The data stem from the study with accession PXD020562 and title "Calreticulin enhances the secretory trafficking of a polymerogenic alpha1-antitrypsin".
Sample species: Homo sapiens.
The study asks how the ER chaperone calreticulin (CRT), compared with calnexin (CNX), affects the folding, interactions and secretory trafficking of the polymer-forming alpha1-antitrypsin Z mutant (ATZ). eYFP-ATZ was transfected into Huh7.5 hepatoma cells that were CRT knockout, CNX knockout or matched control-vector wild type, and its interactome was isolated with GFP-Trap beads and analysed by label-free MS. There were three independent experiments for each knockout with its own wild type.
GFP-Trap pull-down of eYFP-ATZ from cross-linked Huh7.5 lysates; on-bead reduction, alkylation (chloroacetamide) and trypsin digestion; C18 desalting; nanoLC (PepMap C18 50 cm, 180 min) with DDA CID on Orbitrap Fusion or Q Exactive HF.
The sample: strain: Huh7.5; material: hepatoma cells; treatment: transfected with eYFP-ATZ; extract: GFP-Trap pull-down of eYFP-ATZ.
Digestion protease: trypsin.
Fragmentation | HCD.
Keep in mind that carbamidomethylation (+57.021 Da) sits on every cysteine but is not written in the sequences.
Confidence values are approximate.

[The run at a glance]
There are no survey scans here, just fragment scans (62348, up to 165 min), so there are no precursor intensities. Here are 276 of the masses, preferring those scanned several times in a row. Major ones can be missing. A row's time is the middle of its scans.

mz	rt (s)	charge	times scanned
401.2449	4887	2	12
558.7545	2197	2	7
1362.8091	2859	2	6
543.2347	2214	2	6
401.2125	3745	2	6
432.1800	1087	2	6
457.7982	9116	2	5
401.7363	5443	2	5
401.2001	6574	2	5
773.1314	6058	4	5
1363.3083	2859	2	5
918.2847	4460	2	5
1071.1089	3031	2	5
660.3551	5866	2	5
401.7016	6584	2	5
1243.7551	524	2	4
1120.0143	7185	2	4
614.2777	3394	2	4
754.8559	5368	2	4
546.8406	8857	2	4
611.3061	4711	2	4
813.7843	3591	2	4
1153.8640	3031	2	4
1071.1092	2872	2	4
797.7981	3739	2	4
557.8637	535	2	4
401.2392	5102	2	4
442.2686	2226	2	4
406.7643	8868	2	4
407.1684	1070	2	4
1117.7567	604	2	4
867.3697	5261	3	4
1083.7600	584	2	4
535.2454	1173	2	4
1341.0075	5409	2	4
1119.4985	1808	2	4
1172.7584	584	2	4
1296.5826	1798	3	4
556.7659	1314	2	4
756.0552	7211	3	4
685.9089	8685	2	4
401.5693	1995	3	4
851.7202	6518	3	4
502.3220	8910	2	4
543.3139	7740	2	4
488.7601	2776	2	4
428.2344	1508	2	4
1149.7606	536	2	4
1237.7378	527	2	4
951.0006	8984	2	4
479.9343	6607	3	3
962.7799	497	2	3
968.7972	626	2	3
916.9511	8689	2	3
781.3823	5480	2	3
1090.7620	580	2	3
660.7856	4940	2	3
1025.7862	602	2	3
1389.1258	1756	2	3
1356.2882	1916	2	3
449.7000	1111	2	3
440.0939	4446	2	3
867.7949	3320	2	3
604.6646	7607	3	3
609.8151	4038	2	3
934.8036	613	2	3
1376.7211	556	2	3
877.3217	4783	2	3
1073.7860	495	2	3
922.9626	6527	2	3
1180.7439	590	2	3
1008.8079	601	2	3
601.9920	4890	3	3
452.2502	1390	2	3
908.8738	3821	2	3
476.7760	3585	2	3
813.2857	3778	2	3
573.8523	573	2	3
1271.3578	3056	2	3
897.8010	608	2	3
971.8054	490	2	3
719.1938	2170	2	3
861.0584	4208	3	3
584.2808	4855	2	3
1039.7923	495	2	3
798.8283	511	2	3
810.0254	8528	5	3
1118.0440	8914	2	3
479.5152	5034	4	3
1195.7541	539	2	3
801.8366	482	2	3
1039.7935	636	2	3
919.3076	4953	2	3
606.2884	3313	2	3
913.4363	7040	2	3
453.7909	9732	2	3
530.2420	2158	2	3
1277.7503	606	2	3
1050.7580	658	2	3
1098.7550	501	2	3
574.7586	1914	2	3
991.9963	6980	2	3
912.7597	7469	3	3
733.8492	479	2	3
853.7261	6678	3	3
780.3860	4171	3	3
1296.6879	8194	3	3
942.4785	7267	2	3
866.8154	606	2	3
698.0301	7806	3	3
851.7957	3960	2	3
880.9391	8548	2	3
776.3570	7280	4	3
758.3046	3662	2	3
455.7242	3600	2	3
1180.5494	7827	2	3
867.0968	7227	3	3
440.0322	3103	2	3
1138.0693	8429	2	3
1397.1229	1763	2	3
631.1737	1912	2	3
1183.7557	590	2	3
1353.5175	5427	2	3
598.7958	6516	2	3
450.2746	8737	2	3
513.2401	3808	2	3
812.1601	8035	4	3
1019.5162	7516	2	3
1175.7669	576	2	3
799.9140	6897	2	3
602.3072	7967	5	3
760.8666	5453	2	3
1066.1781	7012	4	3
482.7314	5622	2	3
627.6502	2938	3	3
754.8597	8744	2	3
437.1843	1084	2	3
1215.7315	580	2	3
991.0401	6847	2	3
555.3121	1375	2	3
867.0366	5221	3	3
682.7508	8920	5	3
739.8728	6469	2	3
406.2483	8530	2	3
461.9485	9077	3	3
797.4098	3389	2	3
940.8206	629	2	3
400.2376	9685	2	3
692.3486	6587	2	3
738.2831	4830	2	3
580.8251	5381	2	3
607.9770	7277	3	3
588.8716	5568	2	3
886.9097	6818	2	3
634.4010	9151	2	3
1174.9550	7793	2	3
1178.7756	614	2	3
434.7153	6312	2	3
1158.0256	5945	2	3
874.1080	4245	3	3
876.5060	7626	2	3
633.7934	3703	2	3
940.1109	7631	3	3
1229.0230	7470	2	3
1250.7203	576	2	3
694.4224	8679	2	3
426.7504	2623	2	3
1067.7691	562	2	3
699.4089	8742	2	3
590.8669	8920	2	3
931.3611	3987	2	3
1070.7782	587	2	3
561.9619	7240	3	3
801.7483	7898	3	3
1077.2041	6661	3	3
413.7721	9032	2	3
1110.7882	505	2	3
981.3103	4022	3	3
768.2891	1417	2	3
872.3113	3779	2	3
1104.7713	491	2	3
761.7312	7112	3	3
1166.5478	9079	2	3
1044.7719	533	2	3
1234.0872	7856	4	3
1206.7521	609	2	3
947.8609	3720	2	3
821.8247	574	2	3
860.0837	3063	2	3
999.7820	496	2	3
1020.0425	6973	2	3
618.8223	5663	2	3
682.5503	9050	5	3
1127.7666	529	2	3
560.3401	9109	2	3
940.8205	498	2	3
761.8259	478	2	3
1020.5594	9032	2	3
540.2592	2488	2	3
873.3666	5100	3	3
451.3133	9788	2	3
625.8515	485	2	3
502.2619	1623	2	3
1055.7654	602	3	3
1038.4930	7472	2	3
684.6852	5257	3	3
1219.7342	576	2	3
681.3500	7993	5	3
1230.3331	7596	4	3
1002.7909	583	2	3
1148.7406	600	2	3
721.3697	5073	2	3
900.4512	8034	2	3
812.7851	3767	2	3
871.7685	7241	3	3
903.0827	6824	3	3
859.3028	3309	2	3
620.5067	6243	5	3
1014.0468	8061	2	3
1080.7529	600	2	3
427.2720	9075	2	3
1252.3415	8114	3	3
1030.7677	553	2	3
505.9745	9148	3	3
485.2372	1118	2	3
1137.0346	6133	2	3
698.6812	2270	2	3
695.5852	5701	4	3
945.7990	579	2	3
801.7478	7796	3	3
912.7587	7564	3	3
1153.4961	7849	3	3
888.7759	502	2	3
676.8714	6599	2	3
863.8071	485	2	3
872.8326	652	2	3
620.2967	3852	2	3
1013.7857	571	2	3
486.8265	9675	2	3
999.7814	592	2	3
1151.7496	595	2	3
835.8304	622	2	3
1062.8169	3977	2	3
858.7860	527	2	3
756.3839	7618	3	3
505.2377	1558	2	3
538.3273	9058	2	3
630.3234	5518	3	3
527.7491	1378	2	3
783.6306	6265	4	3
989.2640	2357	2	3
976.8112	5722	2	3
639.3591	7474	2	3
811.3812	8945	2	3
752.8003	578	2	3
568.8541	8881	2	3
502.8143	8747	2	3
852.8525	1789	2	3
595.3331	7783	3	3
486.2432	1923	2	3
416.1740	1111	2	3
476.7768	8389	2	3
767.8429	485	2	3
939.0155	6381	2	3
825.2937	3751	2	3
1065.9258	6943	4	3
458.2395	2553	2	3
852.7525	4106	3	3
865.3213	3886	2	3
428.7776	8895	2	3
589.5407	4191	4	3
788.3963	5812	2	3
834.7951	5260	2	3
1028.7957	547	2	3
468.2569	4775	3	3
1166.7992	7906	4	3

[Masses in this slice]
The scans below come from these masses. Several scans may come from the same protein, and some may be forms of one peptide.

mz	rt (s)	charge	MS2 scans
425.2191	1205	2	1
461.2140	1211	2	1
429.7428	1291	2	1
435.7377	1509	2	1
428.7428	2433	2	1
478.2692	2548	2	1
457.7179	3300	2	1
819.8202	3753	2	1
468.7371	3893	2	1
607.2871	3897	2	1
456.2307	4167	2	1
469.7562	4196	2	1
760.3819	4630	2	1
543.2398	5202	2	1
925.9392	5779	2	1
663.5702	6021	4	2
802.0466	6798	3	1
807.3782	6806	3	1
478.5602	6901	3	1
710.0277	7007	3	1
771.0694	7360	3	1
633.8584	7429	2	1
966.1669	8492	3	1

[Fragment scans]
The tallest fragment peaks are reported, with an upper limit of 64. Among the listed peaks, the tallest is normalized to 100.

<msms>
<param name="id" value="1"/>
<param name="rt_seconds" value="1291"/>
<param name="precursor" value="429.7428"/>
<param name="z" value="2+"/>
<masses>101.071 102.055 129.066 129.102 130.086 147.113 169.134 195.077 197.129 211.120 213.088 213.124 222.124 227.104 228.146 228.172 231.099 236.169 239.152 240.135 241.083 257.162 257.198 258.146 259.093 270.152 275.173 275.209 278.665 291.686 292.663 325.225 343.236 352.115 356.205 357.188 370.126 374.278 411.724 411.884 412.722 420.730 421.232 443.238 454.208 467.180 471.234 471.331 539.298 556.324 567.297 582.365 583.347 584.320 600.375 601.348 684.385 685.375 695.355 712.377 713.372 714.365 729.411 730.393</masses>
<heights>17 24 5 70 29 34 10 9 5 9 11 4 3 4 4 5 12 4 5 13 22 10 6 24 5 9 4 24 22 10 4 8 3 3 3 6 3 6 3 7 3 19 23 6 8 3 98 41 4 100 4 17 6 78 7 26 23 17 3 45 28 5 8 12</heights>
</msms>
Interpretation: ARENIQK [firm, 98%]
Peak assignments: 101.071 (imm. Q); 102.055 (imm. E); 129.102 (y1-H2O); 130.086 (y1-NH3); 147.113 (y1); 211.120 (b2-NH3); 228.146 (b2); 257.162 (y2-H2O); 258.146 (y2-NH3); 275.173 (y2); 292.663 (b5²⁺); 357.188 (b3); 421.232 (prec-NH3²⁺); 443.238 (a4); 454.208 (b4-NH3); 471.234 (b4); 556.324 (a5); 567.297 (b5-NH3); 584.320 (b5); 684.385 (a6); 695.355 (b6-NH3); 712.377 (b6)

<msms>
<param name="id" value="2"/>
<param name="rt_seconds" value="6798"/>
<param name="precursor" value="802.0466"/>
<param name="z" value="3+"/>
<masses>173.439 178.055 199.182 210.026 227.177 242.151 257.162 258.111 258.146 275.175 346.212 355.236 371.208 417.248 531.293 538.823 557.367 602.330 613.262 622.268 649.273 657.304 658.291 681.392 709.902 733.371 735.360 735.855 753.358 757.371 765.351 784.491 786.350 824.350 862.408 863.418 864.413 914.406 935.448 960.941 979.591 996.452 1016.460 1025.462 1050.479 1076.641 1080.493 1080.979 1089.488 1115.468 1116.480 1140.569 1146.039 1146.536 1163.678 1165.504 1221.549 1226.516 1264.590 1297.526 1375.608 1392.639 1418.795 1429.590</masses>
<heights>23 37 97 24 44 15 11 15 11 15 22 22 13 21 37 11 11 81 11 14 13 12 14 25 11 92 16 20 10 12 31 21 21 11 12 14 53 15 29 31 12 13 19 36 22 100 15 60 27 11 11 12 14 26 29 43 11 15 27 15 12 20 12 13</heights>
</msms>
Interpretation: ILQEYVEHQVDDAMMANAAQK [firm, 99%]
Peak assignments: 199.182 (a2); 227.177 (b2); 242.151 (int. LQ); 257.162 (y2-H2O); 258.111 (int. QE); 258.146 (y2-NH3); 275.175 (y2); 346.212 (y3); 355.236 (b3); 417.248 (y4); 531.293 (y5); 602.330 (y6); 733.371 (y7); 735.360 (b12²⁺); 765.351 (y14²⁺); 864.413 (y8); 935.448 (y9); 960.941 (y17²⁺); 1016.460 (y18-H2O²⁺); 1025.462 (y18²⁺); 1050.479 (y10); 1080.493 (y19-H2O²⁺); 1080.979 (y19-NH3²⁺); 1089.488 (y19²⁺); 1140.569 (b9); 1146.039 (y20²⁺); 1146.536 (y20²⁺ iso1); 1165.504 (y11); 1264.590 (y12); 1375.608 (y13-NH3); 1392.639 (y13)

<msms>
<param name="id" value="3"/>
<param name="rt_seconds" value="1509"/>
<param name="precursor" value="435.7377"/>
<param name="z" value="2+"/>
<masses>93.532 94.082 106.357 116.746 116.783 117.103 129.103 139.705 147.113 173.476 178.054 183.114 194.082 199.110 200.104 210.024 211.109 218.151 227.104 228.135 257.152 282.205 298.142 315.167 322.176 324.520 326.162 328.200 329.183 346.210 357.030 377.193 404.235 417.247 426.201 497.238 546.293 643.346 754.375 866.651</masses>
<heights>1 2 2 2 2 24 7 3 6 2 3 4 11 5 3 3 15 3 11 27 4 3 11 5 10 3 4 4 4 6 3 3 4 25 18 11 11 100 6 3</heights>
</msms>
Interpretation: VQPEAQAK [firm, 99%]
Peak assignments: 129.103 (y1-H2O); 147.113 (y1); 199.110 (int. PE-CO); 200.104 (int. AQ); 211.109 (b2-NH3); 218.151 (y2); 227.104 (int. PE); 228.135 (b2); 298.142 (int. PEA); 322.176 (y6²⁺); 328.200 (y3-H2O); 329.183 (y3-NH3); 346.210 (y3); 417.247 (y4); 426.201 (int. QPEA); 497.238 (int. PEAQA); 546.293 (y5); 643.346 (y6); 754.375 (y7-NH3)

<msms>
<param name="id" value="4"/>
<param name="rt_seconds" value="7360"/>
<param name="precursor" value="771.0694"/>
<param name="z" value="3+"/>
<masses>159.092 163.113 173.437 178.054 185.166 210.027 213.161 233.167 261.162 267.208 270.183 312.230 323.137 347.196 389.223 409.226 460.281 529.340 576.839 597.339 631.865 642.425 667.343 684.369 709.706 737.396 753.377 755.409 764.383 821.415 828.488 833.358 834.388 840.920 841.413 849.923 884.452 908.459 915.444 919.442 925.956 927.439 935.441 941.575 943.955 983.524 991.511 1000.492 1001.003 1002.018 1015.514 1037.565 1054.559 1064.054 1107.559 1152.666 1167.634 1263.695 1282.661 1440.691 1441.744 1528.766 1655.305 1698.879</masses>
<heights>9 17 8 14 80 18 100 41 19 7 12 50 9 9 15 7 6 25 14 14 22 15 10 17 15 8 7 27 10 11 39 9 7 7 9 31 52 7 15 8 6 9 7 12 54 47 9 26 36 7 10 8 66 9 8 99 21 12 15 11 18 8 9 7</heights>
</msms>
Interpretation: VLVIGMGNSGTDIAVEASHLAEK [firm, 99%]
Peak assignments: 185.166 (a2); 213.161 (b2); 270.183 (int. VIG); 312.230 (b3); 347.196 (y3); 460.281 (y4); 597.339 (y5); 667.343 (y6-NH3); 684.369 (y6); 737.396 (y7-H2O); 755.409 (y7); 764.383 (y15²⁺); 821.415 (y16²⁺); 840.920 (y17-H2O²⁺); 841.413 (y17-NH3²⁺); 849.923 (y17²⁺); 884.452 (y8); 915.444 (y18²⁺); 935.441 (y19-NH3²⁺); 943.955 (y19²⁺); 983.524 (y9); 1000.492 (y20²⁺); 1054.559 (y10); 1167.634 (y11); 1282.661 (y12)
Another precursor seems to contribute: FIQPNIGELPTALK (2+), giving 261.162 (b2); 389.223 (b3); 529.340 (y5); 642.425 (y6); 828.488 (y8); 941.575 (y9); 1152.666 (y11)

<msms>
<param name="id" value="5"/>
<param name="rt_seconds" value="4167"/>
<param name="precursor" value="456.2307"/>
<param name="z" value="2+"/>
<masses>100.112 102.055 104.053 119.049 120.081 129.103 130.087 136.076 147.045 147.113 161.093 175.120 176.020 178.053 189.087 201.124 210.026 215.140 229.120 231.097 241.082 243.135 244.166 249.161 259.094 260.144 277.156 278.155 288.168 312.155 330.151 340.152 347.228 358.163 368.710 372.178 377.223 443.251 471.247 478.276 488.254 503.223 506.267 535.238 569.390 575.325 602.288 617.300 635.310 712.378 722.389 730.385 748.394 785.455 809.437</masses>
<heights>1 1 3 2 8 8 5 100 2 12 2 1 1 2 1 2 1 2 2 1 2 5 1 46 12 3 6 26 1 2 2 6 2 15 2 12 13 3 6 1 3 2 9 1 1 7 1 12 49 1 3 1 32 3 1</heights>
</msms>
Interpretation: YLEEVMK [firm, 99%]
Peak assignments: 102.055 (imm. E); 104.053 (imm. M); 129.103 (y1-H2O); 130.087 (y1-NH3); 136.076 (imm. Y); 147.113 (y1); 201.124 (int. EV-CO); 215.140 (int. LE-CO); 229.120 (int. EV); 231.097 (int. EE-CO); 241.082 (int. EE-H2O); 243.135 (int. LE); 249.161 (a2); 259.094 (int. EE); 260.144 (y2-H2O); 277.156 (b2); 278.155 (y2); 340.152 (int. EEV-H2O); 358.163 (int. EEV); 372.178 (int. LEE); 377.223 (y3); 471.247 (int. LEEV); 488.254 (y4-H2O); 506.267 (y4); 535.238 (b4); 617.300 (y5-H2O); 635.310 (y5); 730.385 (y6-H2O); 748.394 (y6)

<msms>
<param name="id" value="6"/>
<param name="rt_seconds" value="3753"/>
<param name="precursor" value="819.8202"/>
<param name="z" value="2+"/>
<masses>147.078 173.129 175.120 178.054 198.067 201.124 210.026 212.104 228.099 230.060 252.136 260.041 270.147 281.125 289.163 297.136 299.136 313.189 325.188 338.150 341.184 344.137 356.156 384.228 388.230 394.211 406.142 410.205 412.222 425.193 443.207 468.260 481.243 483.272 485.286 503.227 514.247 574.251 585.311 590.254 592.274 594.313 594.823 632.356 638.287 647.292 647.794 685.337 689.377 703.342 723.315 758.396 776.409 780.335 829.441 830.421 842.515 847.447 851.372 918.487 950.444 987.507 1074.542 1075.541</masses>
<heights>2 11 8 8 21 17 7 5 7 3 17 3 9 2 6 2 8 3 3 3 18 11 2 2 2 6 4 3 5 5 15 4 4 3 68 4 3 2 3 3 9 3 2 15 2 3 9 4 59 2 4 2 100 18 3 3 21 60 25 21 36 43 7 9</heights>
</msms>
Interpretation: no peptide assigned

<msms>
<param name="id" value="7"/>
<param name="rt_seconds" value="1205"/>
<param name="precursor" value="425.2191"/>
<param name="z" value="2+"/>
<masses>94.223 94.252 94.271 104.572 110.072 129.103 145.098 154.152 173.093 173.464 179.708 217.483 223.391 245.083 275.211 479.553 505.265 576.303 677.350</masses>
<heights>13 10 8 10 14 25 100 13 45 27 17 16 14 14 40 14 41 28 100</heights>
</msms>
Interpretation: TATADDKK [firm, 99%]
Peak assignments: 129.103 (y1-H2O); 145.098 (a2); 173.093 (b2); 275.211 (y2); 505.265 (y4); 576.303 (y5); 677.350 (y6)

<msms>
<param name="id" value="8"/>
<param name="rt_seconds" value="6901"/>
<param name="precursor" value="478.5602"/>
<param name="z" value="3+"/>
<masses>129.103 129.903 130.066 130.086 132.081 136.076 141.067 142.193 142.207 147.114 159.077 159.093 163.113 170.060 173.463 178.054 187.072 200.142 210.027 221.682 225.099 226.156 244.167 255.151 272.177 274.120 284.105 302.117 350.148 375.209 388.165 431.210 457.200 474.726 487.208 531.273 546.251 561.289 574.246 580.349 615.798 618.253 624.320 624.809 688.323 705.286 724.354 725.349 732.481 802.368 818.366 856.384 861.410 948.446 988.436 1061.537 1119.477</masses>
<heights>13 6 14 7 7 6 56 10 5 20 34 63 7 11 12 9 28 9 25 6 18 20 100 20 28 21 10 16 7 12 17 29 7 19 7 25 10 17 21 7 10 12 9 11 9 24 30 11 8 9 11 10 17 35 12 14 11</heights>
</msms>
Interpretation: ADWLSHYWMPK [firm, 99%]
Peak assignments: 129.103 (y1-H2O); 130.086 (y1-NH3); 136.076 (imm. Y); 147.114 (y1); 159.077 (a2); 159.093 (imm. W); 187.072 (b2); 225.099 (int. SH); 226.156 (y2-H2O); 244.167 (y2); 274.120 (int. DW-CO); 302.117 (int. DW); 375.209 (y3); 388.165 (int. SHY); 431.210 (y6²⁺); 474.726 (y7²⁺); 487.208 (int. HYW); 531.273 (y8²⁺); 561.289 (y4); 574.246 (int. SHYW); 615.798 (y9-NH3²⁺); 618.253 (int. HYWM); 724.354 (y5); 861.410 (y6); 948.446 (y7); 1061.537 (y8)

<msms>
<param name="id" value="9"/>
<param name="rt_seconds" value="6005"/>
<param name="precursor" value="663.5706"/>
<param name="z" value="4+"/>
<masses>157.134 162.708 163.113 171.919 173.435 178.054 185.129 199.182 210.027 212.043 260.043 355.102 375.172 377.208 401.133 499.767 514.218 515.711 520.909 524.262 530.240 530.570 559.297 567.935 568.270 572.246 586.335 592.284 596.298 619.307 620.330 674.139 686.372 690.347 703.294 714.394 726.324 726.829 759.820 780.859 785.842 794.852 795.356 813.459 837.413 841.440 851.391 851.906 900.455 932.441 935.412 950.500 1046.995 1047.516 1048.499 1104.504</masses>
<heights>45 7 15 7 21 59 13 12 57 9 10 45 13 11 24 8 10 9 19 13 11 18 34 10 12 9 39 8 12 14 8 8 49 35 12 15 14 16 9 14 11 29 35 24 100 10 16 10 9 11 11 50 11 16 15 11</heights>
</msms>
Interpretation: none found

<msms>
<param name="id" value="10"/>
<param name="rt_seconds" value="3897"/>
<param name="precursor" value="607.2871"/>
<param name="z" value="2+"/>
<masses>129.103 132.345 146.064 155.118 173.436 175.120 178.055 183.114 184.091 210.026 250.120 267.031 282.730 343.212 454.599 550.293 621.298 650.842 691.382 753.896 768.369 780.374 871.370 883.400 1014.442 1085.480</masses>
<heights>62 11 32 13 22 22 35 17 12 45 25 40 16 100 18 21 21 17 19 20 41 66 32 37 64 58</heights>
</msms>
Interpretation: KAMDFYDPAR [firm, 99%]
Peak assignments: 175.120 (y1); 183.114 (b2-NH3); 343.212 (y3); 621.298 (y5); 768.369 (y6); 871.370 (b7); 883.400 (y7); 1014.442 (y8); 1085.480 (y9)

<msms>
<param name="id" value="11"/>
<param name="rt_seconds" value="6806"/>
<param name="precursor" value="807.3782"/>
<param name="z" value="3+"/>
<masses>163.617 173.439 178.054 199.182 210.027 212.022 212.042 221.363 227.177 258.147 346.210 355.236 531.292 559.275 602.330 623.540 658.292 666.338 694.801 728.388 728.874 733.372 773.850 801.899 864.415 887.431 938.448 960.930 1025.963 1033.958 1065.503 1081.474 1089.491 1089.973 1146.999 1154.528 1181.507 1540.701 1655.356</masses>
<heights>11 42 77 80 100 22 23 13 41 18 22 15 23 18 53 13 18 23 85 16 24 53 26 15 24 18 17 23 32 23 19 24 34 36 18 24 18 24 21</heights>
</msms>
Against scan 2, this peptide measures about 15.99 Da heavier. Recurring here: scan 2's b2, b3, y3, y5, y6 and y7. Shifted by that mass: that scan's y11 to 1181.507.
Interpretation: ILQEYVEHQVDDAM[Oxidation]MANAAQK [good, 90%]
Peak assignments: 199.182 (a2); 227.177 (b2); 258.147 (y2-NH3); 346.210 (y3); 355.236 (b3); 531.292 (y5); 602.330 (y6); 733.372 (y7); 1181.507 (y11)

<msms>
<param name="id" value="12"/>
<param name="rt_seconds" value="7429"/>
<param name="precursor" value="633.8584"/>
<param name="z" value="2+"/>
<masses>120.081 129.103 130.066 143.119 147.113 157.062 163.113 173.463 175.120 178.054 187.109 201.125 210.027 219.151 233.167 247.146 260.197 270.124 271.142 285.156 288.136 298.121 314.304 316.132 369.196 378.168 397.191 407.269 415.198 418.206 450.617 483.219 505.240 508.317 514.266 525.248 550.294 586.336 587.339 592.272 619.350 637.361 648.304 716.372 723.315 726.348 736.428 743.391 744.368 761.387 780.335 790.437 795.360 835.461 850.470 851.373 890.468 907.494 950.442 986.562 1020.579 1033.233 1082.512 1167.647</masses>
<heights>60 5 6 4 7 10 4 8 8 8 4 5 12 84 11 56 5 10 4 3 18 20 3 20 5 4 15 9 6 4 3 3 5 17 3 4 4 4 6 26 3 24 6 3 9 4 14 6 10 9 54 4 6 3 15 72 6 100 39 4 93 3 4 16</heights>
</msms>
Interpretation: VFLGNVETFIK [firm, 99%]
Peak assignments: 120.081 (imm. F); 129.103 (y1-H2O); 147.113 (y1); 219.151 (a2); 247.146 (b2); 260.197 (y2); 271.142 (int. GNV); 285.156 (int. LGN); 378.168 (int. ETF); 407.269 (y3); 508.317 (y4); 514.266 (b5-NH3); 619.350 (y5-H2O); 637.361 (y5); 736.428 (y6); 850.470 (y7); 890.468 (y8-NH3); 907.494 (y8); 1020.579 (y9); 1167.647 (y10)

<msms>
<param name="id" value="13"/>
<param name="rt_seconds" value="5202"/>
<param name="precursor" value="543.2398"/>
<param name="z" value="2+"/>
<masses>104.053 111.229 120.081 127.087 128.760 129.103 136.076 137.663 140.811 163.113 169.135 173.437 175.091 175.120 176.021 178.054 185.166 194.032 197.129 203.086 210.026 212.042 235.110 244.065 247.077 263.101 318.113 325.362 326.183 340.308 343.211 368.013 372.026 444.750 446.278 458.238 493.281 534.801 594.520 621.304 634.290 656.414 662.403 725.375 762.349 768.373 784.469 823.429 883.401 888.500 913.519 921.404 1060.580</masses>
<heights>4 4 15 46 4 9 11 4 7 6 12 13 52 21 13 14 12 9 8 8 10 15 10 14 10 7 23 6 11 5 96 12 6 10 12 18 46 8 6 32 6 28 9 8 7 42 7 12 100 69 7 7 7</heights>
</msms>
Compared with scan 10, this peptide measures about 128.09 Da lighter. Shared peaks include scan 10's y1, y3, y5, y6 and y7.
Interpretation: AMDFYDPAR [firm, 99%]
Peak assignments: 104.053 (imm. M); 120.081 (imm. F); 136.076 (imm. Y); 175.091 (a2); 175.120 (y1); 203.086 (b2); 247.077 (int. MD); 318.113 (b3); 326.183 (y3-NH3); 343.211 (y3); 458.238 (y4); 621.304 (y5); 768.373 (y6); 883.401 (y7)

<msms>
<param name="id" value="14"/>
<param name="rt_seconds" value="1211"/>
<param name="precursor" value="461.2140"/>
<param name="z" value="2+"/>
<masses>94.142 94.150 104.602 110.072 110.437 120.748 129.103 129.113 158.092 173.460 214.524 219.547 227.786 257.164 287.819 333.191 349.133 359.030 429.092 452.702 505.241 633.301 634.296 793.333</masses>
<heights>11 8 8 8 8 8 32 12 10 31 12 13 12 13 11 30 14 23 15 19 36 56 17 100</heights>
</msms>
Interpretation: KCQGDASR [firm, 99%]
Peak assignments: 129.113 (imm. R); 158.092 (y1-NH3); 333.191 (y3); 452.702 (prec-NH3²⁺); 505.241 (y5); 633.301 (y6); 793.333 (y7)

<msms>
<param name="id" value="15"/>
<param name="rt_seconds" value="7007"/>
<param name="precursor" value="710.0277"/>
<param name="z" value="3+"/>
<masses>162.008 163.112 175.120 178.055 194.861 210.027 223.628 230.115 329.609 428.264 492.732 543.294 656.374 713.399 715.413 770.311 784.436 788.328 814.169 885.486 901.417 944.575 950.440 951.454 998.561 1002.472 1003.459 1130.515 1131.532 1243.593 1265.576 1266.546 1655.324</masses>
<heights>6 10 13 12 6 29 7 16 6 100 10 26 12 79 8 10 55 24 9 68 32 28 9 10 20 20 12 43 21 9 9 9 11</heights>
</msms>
Interpretation: none found

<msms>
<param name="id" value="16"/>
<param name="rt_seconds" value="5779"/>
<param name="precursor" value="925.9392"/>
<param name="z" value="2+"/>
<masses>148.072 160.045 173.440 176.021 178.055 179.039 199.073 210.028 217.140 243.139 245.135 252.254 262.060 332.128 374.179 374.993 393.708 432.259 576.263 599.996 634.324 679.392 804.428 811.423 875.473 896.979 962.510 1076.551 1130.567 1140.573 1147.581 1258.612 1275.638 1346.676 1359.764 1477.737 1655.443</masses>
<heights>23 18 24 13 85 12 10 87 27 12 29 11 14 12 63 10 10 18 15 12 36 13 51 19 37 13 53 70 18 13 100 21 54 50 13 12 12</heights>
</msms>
Interpretation: MLEMAQANSAGISDAVSR [firm, 99%]
Peak assignments: 217.140 (a2); 243.139 (int. LE); 245.135 (b2); 374.179 (b3); 432.259 (y4); 576.263 (b5); 634.324 (y6); 804.428 (y8); 875.473 (y9); 962.510 (y10); 1076.551 (y11); 1130.567 (y12-NH3); 1147.581 (y12); 1258.612 (y13-NH3); 1275.638 (y13); 1346.676 (y14); 1477.737 (y15)

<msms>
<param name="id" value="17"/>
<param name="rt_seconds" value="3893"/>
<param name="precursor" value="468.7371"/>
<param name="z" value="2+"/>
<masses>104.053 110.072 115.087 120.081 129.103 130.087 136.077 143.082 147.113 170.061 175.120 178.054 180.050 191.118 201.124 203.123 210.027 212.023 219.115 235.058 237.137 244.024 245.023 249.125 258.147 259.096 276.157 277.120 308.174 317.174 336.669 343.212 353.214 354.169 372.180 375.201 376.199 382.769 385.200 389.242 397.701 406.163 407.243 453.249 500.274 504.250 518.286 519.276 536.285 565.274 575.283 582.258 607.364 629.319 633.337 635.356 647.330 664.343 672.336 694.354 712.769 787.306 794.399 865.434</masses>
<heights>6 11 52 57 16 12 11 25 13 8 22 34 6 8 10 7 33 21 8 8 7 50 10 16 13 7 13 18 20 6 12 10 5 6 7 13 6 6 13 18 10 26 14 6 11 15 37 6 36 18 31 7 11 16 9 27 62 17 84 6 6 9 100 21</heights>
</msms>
Interpretation: AAFEELEK [firm, 99%]
Peak assignments: 115.087 (a2); 120.081 (imm. F); 129.103 (y1-H2O); 130.087 (y1-NH3); 143.082 (b2); 147.113 (y1); 258.147 (y2-H2O); 276.157 (y2); 354.169 (int. EEL-H2O); 372.180 (int. EEL); 389.242 (y3); 397.701 (y6²⁺); 406.163 (int. FEE); 500.274 (y4-H2O); 518.286 (y4); 629.319 (y5-H2O); 647.330 (y5); 794.399 (y6); 865.434 (y7)
Another precursor seems to contribute: GIHVEVPPAEAER (3+), giving 175.120 (y1); 308.174 (b3); 375.201 (y3); 407.243 (b4); 536.285 (b5); 575.283 (y5); 635.356 (b6); 672.336 (y6)

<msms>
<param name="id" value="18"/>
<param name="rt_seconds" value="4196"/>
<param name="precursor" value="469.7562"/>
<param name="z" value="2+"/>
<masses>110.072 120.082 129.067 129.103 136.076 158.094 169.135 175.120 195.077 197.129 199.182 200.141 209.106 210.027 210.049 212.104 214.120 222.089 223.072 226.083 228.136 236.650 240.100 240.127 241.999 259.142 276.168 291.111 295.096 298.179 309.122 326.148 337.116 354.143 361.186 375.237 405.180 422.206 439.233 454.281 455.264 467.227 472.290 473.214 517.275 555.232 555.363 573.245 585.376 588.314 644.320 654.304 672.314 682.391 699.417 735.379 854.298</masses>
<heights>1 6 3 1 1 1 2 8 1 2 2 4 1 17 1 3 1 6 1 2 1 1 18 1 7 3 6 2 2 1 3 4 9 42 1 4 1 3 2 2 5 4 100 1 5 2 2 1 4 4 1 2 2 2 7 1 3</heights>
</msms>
Interpretation: [Gln->pyro-Glu]-QQNLPVTR [firm, 99%]
Peak assignments: 158.094 (y1-NH3); 169.135 (int. PV-CO); 175.120 (y1); 197.129 (int. PV); 212.104 (a2); 222.089 (b2-H2O); 223.072 (b2-NH3); 228.136 (y4-NH3²⁺); 236.650 (y4²⁺); 240.100 (b2); 259.142 (y2-NH3); 276.168 (y2); 298.179 (int. PVT); 326.148 (a3); 337.116 (b3-NH3); 354.143 (b3); 375.237 (y3); 439.233 (a4); 454.281 (y4-H2O); 455.264 (y4-NH3); 467.227 (b4); 472.290 (y4); 585.376 (y5); 682.391 (y6-NH3); 699.417 (y6)

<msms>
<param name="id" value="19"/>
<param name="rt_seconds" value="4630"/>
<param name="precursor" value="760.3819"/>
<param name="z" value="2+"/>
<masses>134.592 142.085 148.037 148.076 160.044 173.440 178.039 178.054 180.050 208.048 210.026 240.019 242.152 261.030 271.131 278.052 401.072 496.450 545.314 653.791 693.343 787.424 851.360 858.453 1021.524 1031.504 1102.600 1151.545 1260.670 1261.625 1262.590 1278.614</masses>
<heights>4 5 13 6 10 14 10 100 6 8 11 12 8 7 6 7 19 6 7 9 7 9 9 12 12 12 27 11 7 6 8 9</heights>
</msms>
Interpretation: LQQEYAANGMGPLK [good, 90%]
Peak assignments: 242.152 (b2); 545.314 (y5); 787.424 (y8); 858.453 (y9); 1021.524 (y10); 1278.614 (y12)

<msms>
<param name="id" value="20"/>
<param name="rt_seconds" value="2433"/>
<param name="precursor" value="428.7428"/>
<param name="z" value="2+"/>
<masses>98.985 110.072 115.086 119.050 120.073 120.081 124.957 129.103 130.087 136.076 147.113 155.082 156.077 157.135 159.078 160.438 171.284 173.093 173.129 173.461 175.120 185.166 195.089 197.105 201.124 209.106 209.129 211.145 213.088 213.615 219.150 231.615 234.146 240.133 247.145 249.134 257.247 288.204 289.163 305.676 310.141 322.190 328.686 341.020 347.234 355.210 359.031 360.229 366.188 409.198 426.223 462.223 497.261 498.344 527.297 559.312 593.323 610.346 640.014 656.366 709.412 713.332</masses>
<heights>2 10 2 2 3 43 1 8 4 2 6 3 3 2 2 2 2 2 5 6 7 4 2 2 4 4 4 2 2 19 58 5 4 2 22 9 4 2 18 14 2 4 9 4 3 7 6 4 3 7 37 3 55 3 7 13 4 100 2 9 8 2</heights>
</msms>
Interpretation: FVLAHGGR [firm, 99%]
Peak assignments: 110.072 (imm. H); 120.081 (imm. F); 175.120 (y1); 195.089 (int. HG); 209.106 (int. AH); 213.615 (y4²⁺); 219.150 (a2); 247.145 (b2); 249.134 (y5²⁺); 289.163 (y3); 305.676 (y6²⁺); 322.190 (int. LAH); 355.210 (y7²⁺); 360.229 (b3); 409.198 (y4-NH3); 426.223 (y4); 497.261 (y5); 593.323 (y6-NH3); 610.346 (y6); 709.412 (y7)

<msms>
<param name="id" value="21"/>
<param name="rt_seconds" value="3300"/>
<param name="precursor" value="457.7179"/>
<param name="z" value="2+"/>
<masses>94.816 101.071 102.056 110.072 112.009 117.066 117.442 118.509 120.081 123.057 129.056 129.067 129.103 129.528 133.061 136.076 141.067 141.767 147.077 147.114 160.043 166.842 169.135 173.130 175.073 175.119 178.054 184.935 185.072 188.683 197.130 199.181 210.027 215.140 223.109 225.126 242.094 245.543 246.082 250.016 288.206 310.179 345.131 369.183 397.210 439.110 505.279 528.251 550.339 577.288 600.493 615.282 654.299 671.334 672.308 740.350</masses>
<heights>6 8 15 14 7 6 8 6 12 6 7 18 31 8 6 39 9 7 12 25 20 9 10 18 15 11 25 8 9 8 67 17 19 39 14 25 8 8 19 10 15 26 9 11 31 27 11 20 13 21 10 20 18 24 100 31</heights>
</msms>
Interpretation: ELGSMSYK [firm, 99%]
Peak assignments: 102.056 (a1); 129.103 (y1-H2O); 136.076 (imm. Y); 147.114 (y1); 215.140 (a2); 225.126 (b2-H2O); 310.179 (y2); 369.183 (b4-H2O); 397.210 (y3); 528.251 (y4); 615.282 (y5); 654.299 (y6-H2O); 672.308 (y6)

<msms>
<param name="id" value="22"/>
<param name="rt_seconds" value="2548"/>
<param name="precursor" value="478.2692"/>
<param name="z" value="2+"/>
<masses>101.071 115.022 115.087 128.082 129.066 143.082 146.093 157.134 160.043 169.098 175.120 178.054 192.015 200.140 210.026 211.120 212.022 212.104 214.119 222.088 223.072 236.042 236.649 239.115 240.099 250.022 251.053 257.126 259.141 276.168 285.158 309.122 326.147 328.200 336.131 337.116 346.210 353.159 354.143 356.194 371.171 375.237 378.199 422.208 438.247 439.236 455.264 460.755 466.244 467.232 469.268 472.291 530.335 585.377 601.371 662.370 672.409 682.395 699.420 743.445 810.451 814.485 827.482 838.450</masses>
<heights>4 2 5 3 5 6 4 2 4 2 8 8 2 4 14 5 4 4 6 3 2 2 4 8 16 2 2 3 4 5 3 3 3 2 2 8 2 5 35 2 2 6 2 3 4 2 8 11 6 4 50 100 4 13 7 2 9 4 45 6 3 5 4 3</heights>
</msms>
Compared with scan 18, the neutral mass is about 17.03 Da heavier. Shared peaks include scan 18's y1, y2, y3, y4, y4²⁺, y5 and y6. Shifted by that mass: that scan's b2 to 257.126, b3 to 371.171.
Interpretation: QQNLPVTR [firm, 99%]
Peak assignments: 101.071 (a1); 175.120 (y1); 236.649 (y4²⁺); 239.115 (b2-H2O); 240.099 (b2-NH3); 257.126 (b2); 259.141 (y2-NH3); 276.168 (y2); 353.159 (b3-H2O); 354.143 (b3-NH3); 356.194 (int. QNL); 371.171 (b3); 375.237 (y3); 455.264 (y4-NH3); 466.244 (b4-H2O); 467.232 (b4-NH3); 469.268 (prec-H2O²⁺); 472.291 (y4); 585.377 (y5); 662.370 (b6-H2O); 682.395 (y6-NH3); 699.420 (y6); 810.451 (y7-NH3); 827.482 (y7)

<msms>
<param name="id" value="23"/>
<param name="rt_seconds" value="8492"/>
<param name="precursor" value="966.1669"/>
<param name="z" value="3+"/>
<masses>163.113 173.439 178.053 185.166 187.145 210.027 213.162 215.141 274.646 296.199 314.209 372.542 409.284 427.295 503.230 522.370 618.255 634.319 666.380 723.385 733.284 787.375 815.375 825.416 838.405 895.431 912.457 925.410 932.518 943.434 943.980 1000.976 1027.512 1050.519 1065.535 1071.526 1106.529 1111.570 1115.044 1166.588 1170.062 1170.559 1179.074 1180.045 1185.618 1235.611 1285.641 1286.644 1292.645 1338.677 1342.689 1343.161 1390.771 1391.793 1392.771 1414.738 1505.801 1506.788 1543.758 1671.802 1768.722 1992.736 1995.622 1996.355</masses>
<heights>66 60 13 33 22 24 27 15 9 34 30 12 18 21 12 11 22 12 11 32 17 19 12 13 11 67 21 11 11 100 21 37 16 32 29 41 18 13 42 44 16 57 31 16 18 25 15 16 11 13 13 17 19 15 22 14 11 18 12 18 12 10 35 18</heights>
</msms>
Interpretation: unidentified

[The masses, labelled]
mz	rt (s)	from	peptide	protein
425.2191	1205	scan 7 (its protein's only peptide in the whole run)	TATADDKK	BTF3 (or a close relative) (rests on one peptide)
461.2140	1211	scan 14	KCQGDASR	GLG1
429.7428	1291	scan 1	ARENIQK	EEF1D
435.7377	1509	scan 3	VQPEAQAK	PSME1
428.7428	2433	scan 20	FVLAHGGR	PAPSS2
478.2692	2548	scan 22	QQNLPVTR	SCFD1
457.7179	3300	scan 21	ELGSMSYK	HTT
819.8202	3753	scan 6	unknown	-
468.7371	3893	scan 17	AAFEELEK	GOLGA4
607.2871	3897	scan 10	KAMDFYDPAR	PAPSS2
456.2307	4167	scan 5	YLEEVMK	PGM3
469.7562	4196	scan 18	[Gln->pyro-Glu]-QQNLPVTR	SCFD1
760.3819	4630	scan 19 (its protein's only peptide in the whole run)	LQQEYAANGMGPLK	SLC43A1 (rests on one peptide)
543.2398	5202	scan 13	AMDFYDPAR	PAPSS2
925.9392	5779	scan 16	MLEMAQANSAGISDAVSR	GOLGA4
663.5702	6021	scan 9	unknown	-
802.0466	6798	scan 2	ILQEYVEHQVDDAMMANAAQK	ASNS
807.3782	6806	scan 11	ILQEYVEHQVDDAM[Oxidation]MANAAQK	ASNS
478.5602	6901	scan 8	ADWLSHYWMPK	ASNS
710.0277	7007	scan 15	unknown	-
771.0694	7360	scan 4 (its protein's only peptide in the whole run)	VLVIGMGNSGTDIAVEASHLAEK	FMO1 (rests on one peptide)
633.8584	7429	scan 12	VFLGNVETFIK	ELP1
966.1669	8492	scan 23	unknown	-

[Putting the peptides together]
- Scans 2, 8 and 11: 2 peptides of Asparagine synthetase [glutamine-hydrolyzing] (ASNS, P08243). These scans cover residues 484-504 and 530-540 of its 561 residues.
- Scans 10, 13 and 20: 3 peptides of Bifunctional 3'-phosphoadenosine 5'-phosphosulfate synthase 2 (PAPSS2, O95340). These scans cover residues 316-323 and 560-569 of its 614 residues.
- Scans 16 and 17: 2 peptides of Golgin subfamily A member 4 (GOLGA4, Q13439). These scans cover residues 411-418 and 1003-1020 of its 2230 residues.